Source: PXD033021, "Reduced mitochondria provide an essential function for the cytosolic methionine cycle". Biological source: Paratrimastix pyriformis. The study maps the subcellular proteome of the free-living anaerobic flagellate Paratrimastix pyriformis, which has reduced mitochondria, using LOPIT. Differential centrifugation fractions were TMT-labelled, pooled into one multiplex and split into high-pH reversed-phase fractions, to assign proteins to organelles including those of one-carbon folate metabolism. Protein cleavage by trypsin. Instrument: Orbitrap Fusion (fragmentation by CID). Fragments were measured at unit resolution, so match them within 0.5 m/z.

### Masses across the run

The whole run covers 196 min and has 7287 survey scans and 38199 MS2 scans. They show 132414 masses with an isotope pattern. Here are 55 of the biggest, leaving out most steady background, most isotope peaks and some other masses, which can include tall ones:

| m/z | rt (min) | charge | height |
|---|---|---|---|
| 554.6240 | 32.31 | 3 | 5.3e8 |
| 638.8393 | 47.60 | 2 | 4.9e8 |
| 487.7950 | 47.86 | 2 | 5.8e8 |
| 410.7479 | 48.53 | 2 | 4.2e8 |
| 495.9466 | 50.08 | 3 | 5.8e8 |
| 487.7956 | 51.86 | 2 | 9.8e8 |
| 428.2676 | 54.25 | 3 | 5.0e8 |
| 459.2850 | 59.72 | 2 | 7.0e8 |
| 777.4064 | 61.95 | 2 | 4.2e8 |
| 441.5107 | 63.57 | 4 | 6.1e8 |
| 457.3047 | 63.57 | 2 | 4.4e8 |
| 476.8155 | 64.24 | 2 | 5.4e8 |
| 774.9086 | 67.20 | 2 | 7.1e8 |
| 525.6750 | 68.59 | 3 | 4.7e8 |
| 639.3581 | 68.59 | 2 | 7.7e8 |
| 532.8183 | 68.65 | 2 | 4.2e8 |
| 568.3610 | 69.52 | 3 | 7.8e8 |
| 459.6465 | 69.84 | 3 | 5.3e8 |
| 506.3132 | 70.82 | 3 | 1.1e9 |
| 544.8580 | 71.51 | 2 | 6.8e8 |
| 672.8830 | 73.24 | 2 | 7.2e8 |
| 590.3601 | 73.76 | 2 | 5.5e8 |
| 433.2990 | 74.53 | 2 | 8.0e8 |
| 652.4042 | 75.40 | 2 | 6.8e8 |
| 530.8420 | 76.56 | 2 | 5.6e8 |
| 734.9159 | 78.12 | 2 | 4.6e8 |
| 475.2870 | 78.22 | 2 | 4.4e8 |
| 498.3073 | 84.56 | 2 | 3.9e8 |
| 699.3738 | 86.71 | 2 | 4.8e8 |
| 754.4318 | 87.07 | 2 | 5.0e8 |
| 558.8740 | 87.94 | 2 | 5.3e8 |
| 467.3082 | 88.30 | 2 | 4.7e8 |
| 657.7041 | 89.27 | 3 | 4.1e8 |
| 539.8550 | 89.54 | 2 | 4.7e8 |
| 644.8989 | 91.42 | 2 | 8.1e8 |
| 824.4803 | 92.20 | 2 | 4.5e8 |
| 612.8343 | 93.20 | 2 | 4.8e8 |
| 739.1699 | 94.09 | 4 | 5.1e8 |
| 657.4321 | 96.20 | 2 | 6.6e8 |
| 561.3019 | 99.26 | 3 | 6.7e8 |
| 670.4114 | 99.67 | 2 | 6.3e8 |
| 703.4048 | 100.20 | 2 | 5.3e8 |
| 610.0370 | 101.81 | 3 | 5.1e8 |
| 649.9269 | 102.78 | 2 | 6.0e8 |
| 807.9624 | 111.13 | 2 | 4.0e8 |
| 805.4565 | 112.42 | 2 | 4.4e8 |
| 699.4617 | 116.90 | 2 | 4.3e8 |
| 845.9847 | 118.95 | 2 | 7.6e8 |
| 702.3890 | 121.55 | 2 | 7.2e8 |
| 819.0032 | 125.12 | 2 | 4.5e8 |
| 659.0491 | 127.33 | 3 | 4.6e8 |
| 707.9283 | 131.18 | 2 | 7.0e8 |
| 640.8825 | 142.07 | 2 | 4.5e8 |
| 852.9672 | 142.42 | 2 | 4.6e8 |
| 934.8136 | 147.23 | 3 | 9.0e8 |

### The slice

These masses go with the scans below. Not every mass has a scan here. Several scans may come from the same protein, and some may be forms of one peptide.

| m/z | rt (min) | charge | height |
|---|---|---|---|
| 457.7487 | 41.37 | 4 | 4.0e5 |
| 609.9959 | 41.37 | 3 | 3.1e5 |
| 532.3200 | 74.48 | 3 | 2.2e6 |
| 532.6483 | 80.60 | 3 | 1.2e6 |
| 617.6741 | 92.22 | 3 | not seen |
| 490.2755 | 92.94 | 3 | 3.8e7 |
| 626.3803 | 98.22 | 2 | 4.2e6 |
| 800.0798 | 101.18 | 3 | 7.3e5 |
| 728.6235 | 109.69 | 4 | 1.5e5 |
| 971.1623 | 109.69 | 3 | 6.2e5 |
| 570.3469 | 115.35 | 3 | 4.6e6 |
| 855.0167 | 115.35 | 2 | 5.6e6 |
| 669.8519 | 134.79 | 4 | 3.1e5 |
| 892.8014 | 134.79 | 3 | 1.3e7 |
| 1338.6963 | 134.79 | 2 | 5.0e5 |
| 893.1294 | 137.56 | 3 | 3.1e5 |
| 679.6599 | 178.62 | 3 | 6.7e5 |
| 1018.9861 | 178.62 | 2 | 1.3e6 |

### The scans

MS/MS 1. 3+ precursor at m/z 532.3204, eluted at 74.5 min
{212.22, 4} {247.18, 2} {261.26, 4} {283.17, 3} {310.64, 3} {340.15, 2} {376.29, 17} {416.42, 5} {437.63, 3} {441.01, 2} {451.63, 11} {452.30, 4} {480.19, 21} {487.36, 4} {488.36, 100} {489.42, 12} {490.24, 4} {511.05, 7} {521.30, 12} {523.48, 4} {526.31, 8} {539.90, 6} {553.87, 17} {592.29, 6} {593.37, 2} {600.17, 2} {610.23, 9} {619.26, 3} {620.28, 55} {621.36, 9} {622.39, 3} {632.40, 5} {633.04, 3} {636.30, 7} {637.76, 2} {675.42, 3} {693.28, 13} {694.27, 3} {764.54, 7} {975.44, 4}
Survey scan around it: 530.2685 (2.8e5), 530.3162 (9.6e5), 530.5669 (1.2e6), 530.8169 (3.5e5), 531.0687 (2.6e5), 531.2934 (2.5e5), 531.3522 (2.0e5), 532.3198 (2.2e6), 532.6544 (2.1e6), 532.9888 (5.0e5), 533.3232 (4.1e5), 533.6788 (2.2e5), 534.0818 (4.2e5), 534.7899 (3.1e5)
Fragment ions: 261.26 = b3^2; 310.64 = b4^2; 376.29 = y1; 416.42 = b6^2; 451.63 = b7^2; 480.19 = b8^2; 488.36 = y7^2; 521.30 = b3; 526.31 = p-H2O^3; 553.87 = b9^2; 610.23 = b10^2; 619.26 = y3-NH3; 620.28 = b4; 621.36 = b4 13C; 636.30 = y3; 675.42 = y4-H2O; 693.28 = y4; 694.27 = y4 13C; 764.54 = y5; 975.44 = y7
Ranked matches:
1) (+229.16)-GPHVPNAGFIK(+229.16): firm

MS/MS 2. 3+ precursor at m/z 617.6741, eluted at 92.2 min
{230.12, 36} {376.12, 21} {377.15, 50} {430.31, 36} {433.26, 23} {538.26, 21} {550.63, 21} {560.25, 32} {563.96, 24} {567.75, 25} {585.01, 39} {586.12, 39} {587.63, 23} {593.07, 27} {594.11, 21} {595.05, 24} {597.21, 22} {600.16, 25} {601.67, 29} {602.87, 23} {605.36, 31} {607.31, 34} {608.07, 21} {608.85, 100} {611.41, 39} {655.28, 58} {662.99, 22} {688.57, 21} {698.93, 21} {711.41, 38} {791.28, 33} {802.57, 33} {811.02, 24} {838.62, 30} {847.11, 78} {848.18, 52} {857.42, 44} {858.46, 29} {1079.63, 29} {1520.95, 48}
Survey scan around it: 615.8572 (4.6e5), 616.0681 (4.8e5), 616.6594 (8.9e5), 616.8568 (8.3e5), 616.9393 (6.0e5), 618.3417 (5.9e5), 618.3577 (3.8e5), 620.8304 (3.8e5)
Fragment ions: 376.12 = y6^2; 430.31 = b2; 550.63 = b8^2; 655.28 = b4; 662.99 = y11^2; 711.41 = y12^2; 802.57 = b5; 1520.95 = b12
Ranked matches:
1) (+229.16)-SIPQFQLGAYADRR: good

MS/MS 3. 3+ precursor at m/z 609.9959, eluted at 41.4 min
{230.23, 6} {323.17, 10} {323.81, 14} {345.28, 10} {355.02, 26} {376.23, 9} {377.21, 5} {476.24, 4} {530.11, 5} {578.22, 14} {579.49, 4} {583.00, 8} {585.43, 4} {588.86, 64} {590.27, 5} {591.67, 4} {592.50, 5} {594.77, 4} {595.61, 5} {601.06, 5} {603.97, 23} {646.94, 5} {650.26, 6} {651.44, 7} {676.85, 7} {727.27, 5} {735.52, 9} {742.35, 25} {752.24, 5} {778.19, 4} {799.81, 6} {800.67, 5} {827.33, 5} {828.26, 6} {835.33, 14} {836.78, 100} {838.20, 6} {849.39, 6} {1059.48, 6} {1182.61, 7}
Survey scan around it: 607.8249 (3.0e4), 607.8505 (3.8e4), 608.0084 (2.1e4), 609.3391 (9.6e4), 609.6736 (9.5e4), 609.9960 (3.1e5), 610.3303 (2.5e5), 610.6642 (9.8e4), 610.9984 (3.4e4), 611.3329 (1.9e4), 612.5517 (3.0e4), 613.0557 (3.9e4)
Fragment ions: 345.28 = b1; 376.23 = y1; 476.24 = b2; 530.11 = y7^2; 590.27 = b8^2; 603.97 = p-H2O^3; 646.94 = b9^2; 650.26 = y3; 676.85 = y9^2; 727.27 = b10^2; 742.35 = y10^2; 752.24 = b4-NH3; 849.39 = y5; 1059.48 = y7
Ranked matches:
1) (+229.16)-DMHRPLAQNC(+57.02)K(+229.16): firm

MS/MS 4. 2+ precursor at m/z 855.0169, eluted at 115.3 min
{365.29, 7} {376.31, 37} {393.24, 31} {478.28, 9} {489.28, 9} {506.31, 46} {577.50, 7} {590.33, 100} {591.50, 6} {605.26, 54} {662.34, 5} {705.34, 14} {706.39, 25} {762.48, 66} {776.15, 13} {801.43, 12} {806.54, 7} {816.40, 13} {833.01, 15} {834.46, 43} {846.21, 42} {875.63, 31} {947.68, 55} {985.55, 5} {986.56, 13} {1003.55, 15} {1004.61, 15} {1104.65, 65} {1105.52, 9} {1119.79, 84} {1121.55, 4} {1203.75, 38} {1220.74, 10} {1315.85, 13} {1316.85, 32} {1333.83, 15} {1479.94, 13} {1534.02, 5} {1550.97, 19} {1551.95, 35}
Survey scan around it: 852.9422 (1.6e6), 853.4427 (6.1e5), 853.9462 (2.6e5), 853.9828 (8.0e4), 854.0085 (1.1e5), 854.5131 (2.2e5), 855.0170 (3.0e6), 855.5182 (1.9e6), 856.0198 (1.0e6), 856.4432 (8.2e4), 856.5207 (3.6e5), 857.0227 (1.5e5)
Fragment ions: 365.29 = a1; 376.31 = y1; 393.24 = b1; 478.28 = a2; 489.28 = y2; 506.31 = b2; 577.50 = a3; 590.33 = y3; 591.50 = y3 13C; 605.26 = b3; 705.34 = y4; 706.39 = b4; 762.48 = y5; 806.54 = a5; 816.40 = b5-H2O; 834.46 = b5; 846.21 = p-H2O^2; 875.63 = y6; 947.68 = b6; 985.55 = y7-H2O; 986.56 = b7-H2O or y7-NH3; 1003.55 = y7; 1004.61 = b7; 1104.65 = y8; 1105.52 = y8 13C; 1119.79 = b8; 1203.75 = y9; 1220.74 = b9; 1315.85 = b10-H2O; 1316.85 = y10; 1333.83 = b10
Ranked matches:
1) (+229.16)-YLVTQLGDTIK(+229.16): firm

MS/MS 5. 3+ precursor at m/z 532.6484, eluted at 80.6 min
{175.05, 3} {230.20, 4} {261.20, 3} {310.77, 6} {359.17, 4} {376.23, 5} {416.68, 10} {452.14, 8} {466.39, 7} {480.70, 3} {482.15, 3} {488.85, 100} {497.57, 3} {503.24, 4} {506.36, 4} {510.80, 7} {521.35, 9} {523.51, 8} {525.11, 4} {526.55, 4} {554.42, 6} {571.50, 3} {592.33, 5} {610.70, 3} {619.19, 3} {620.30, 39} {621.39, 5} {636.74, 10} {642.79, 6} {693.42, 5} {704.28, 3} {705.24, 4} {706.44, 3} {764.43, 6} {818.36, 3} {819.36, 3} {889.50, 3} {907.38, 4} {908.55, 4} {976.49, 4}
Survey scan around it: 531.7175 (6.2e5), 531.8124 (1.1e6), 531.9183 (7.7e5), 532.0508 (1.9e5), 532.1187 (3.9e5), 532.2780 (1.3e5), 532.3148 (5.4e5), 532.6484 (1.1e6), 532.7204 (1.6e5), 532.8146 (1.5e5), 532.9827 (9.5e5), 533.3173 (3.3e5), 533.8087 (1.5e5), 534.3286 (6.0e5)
Compared with scan 1, the neutral mass is about 0.98 Da heavier. The peaks in common include that scan's b4, b4^2, b6^2, b10^2, y1, y4, y5 and y7^2.
Fragment ions: 261.20 = b3^2; 310.77 = b4^2; 376.23 = y1; 416.68 = b6^2; 452.14 = b7^2; 480.70 = b8^2; 488.85 = y7^2; 503.24 = b3-H2O; 521.35 = b3; 554.42 = b9^2; 592.33 = a4; 610.70 = b10^2; 620.30 = b4; 621.39 = b4 13C; 693.42 = y4; 764.43 = y5; 976.49 = y7
Ranked matches:
1) (+229.16)-GPHVPN(+0.98)AGFIK(+229.16): firm

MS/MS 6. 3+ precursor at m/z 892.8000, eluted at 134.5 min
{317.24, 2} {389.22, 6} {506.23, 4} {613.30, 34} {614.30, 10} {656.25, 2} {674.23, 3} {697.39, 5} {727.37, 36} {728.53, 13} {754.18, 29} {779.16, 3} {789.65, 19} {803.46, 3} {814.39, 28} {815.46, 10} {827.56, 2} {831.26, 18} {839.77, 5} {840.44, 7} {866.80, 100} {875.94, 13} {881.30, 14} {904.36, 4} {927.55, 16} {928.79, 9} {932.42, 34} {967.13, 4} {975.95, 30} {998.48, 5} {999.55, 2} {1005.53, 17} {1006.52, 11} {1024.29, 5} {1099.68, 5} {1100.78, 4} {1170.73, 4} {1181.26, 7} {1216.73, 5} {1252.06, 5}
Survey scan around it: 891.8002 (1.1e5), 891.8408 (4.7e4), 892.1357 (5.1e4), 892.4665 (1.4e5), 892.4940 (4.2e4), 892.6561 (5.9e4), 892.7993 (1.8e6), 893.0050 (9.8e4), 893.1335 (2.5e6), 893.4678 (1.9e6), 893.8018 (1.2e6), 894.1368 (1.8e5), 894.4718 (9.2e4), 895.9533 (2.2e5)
Fragment ions: 317.24 = y3; 506.23 = b2; 613.30 = y6; 614.30 = y6 13C; 656.25 = b4-H2O; 674.23 = b4; 727.37 = y7; 728.53 = y7 13C; 754.18 = b11^2; 789.65 = b12^2; 803.46 = b5; 814.39 = y8; 815.46 = y8 13C; 827.56 = y16-H2O^2; 866.80 = b14-H2O^2; 875.94 = b14^2; 904.36 = b6; 927.55 = y9; 932.42 = b15^2; 975.95 = b16^2; 998.48 = y10; 999.55 = y10 13C; 1005.53 = b7; 1006.52 = b7 13C; 1099.68 = y11; 1100.78 = y11 13C; 1170.73 = y12
Ranked matches:
1) (+229.16)-EFPAETTPYQIATALSNPQAAAR: firm

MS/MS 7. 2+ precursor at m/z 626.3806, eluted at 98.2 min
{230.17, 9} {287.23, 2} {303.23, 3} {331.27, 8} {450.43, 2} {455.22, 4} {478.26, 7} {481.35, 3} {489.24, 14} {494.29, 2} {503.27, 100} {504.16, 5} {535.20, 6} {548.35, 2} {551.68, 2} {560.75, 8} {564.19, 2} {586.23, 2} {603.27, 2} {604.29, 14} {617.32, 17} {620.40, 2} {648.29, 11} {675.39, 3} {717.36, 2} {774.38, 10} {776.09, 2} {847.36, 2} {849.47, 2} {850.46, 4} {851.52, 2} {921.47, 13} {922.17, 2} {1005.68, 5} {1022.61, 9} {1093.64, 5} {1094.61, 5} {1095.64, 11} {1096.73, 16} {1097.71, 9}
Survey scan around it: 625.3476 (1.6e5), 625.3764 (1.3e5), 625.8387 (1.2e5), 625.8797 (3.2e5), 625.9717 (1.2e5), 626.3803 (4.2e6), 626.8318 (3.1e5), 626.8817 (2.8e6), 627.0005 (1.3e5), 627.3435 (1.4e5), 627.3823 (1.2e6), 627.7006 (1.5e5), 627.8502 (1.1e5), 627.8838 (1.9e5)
Fragment ions: 303.23 = a1; 331.27 = b1; 478.26 = b2; 503.27 = b5^2; 535.20 = b3; 586.23 = y3-H2O; 604.29 = y3; 617.32 = p-H2O^2; 648.29 = b4; 717.36 = y4; 774.38 = y5; 921.47 = y6; 1005.68 = b5
Ranked matches:
1) (+229.16)-TFGLK(+229.16)PM: firm

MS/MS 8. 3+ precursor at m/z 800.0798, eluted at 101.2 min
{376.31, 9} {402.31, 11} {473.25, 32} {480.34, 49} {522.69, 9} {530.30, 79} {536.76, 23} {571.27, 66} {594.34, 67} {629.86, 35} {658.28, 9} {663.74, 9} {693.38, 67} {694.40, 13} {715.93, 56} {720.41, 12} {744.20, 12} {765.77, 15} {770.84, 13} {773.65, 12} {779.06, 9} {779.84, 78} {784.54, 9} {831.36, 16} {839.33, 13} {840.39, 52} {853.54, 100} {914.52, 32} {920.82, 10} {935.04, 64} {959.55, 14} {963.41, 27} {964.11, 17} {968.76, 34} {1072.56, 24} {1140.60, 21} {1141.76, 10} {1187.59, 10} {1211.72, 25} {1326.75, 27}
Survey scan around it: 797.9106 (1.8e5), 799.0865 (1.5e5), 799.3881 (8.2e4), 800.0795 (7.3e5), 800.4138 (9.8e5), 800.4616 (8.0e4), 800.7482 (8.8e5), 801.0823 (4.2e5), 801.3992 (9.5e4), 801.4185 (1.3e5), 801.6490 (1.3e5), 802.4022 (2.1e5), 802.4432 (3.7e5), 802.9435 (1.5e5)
Fragment ions: 376.31 = y1; 473.25 = y2; 480.34 = b6^2; 530.30 = y3; 536.76 = b7^2; 571.27 = b3 or y9^2; 594.34 = b8^2; 629.86 = b9^2; 658.28 = b10^2; 663.74 = y11^2; 693.38 = y4; 694.40 = y4 13C; 715.93 = b11^2; 720.41 = y12^2; 744.20 = b12^2; 770.84 = b13-H2O^2; 779.84 = b13^2; 784.54 = y13^2; 831.36 = b5; 840.39 = y5; 853.54 = b14^2; 914.52 = y15^2; 935.04 = b15^2; 959.55 = b6; 963.41 = b16^2; 968.76 = y7; 1072.56 = b7; 1140.60 = y9; 1141.76 = y9 13C; 1187.59 = b8; 1211.72 = y10; 1326.75 = y11
Ranked matches:
1) (+229.16)-FGHPYQIN(+0.98)AGDGAFYGPK(+229.16): firm

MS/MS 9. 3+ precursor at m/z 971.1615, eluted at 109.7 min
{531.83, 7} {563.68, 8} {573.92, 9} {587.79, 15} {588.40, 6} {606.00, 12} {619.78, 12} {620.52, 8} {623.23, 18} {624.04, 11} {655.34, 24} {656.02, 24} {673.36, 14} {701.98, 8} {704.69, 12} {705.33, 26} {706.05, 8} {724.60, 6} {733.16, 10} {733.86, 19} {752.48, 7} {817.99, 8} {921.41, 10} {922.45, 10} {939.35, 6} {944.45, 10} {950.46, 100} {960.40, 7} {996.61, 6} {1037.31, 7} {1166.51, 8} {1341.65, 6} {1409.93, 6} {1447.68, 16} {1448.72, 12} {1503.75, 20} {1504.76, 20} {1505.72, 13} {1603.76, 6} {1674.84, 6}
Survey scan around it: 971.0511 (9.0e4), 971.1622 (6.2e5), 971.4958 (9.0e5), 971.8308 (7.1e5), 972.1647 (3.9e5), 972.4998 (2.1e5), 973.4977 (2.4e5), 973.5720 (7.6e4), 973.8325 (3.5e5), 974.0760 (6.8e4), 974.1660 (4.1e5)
Fragment ions: 563.68 = b5^2; 619.78 = b6^2; 655.34 = b7^2; 705.33 = b8^2; 733.86 = b9^2; 752.48 = y13^2; 921.41 = y7; 950.46 = y17^2; 1503.75 = y13; 1504.76 = y13 13C
Ranked matches:
1) (+229.16)-K(+229.16)YNM(+15.99)NLAVGPALEDSFYYEGR: good

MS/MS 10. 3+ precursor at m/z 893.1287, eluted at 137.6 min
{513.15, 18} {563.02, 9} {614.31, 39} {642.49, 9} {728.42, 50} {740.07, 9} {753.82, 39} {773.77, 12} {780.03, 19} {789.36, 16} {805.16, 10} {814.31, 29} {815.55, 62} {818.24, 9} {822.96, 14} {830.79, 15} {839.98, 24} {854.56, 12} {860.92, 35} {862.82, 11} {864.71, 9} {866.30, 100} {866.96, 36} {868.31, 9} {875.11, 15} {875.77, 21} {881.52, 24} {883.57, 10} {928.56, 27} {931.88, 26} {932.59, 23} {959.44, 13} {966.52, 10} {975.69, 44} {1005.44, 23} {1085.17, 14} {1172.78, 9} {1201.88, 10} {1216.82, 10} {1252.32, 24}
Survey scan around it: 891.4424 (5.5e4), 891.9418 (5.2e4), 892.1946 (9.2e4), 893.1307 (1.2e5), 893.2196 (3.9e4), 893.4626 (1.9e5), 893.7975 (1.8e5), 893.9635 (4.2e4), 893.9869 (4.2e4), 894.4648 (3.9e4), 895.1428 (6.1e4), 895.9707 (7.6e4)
Relative to scan 6, the neutral mass is about 0.99 Da heavier. Recurring here: that scan's b7, b11^2, b12^2, b14^2 and b16^2.
Fragment ions: 614.31 = y6; 728.42 = y7; 753.82 = b11^2; 789.36 = b12^2; 815.55 = y8; 839.98 = b13^2; 875.77 = b14^2; 928.56 = y9; 966.52 = b16-H2O^2; 975.69 = b16^2; 1005.44 = b7; 1216.82 = b21^2; 1252.32 = b22^2
Ranked matches:
1) (+229.16)-EFPAETTPYQIATALSNPQ(+0.98)AAAR: fair

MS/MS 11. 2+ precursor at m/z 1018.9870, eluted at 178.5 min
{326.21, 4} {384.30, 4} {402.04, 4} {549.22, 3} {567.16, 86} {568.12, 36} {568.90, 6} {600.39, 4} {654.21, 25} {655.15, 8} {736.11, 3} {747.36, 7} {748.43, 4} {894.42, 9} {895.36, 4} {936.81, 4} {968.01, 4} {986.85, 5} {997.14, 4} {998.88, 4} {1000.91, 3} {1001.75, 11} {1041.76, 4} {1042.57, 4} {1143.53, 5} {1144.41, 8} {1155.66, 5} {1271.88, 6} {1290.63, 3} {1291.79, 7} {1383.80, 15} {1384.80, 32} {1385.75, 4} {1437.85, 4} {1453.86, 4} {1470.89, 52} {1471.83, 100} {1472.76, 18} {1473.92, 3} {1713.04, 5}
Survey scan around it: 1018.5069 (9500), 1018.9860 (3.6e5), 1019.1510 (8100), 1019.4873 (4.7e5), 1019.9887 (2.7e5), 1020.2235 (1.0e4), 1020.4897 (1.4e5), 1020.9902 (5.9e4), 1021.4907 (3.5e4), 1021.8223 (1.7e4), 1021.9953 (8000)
Fragment ions: 326.21 = y2; 549.22 = y5-H2O; 567.16 = y5; 568.12 = y5 13C; 600.39 = b3; 654.21 = y6; 655.15 = y6 13C; 747.36 = b4; 748.43 = b4 13C; 894.42 = b5; 895.36 = b5 13C; 1041.76 = b6; 1143.53 = y10; 1155.66 = b7; 1290.63 = y11; 1383.80 = b9; 1437.85 = y12; 1453.86 = b10-NH3; 1470.89 = b10
Ranked matches:
1) (+229.16)-QELFFFNDLSPGSC(+57.02)F: firm

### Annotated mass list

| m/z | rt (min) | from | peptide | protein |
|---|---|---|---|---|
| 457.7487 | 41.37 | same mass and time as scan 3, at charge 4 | (+229.16)-DMHRPLAQNC(+57.02)K(+229.16) | threonine--tRNA ligase (A0ABQ8UUP6) |
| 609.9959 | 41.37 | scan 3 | (+229.16)-DMHRPLAQNC(+57.02)K(+229.16) | threonine--tRNA ligase (A0ABQ8UUP6) |
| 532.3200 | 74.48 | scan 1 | (+229.16)-GPHVPNAGFIK(+229.16) | threonine--tRNA ligase (A0ABQ8UUP6) |
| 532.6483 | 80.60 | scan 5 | (+229.16)-GPHVPN(+0.98)AGFIK(+229.16) | threonine--tRNA ligase (A0ABQ8UUP6) |
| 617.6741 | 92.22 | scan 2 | (+229.16)-SIPQFQLGAYADRR | Sam50 (M4QSX0) |
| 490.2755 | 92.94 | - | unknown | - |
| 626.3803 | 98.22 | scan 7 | (+229.16)-TFGLK(+229.16)PM | threonine--tRNA ligase (A0ABQ8UUP6) |
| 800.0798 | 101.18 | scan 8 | (+229.16)-FGHPYQIN(+0.98)AGDGAFYGPK(+229.16) | threonine--tRNA ligase (A0ABQ8UUP6) |
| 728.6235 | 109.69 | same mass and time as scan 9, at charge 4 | (+229.16)-K(+229.16)YNM(+15.99)NLAVGPALEDSFYYEGR | threonine--tRNA ligase (A0ABQ8UUP6) |
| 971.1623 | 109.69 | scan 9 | (+229.16)-K(+229.16)YNM(+15.99)NLAVGPALEDSFYYEGR | threonine--tRNA ligase (A0ABQ8UUP6) |
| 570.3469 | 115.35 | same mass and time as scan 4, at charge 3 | (+229.16)-YLVTQLGDTIK(+229.16) | Sam50 (M4QSX0) |
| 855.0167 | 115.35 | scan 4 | (+229.16)-YLVTQLGDTIK(+229.16) | Sam50 (M4QSX0) |
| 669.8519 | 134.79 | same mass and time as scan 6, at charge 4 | (+229.16)-EFPAETTPYQIATALSNPQAAAR | threonine--tRNA ligase (A0ABQ8UUP6) |
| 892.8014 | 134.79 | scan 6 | (+229.16)-EFPAETTPYQIATALSNPQAAAR | threonine--tRNA ligase (A0ABQ8UUP6) |
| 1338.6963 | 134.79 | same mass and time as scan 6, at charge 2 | (+229.16)-EFPAETTPYQIATALSNPQAAAR | threonine--tRNA ligase (A0ABQ8UUP6) |
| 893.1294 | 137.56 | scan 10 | (+229.16)-EFPAETTPYQIATALSNPQ(+0.98)AAAR (uncertain) | threonine--tRNA ligase (A0ABQ8UUP6), if the peptide is right |
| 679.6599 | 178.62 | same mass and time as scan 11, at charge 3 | (+229.16)-QELFFFNDLSPGSC(+57.02)F | threonine--tRNA ligase (A0ABQ8UUP6) |
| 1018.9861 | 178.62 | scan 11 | (+229.16)-QELFFFNDLSPGSC(+57.02)F | threonine--tRNA ligase (A0ABQ8UUP6) |

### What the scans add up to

- Scans 1, 3, 5, 6, 7, 8, 9 and 11: 7 peptides of threonine--tRNA ligase (PAPYR_30, A0ABQ8UUP6). These scans cover residues 15-37, 53-63, 93-113, 190-200, 257-271, 332-338 and 453-470 of its 717 residues. Scan 10 may belong here too.
- Scans 2 and 4: 2 peptides of Sam50 (M4QSX0). These scans cover residues 99-112 and 297-307 of its 513 residues.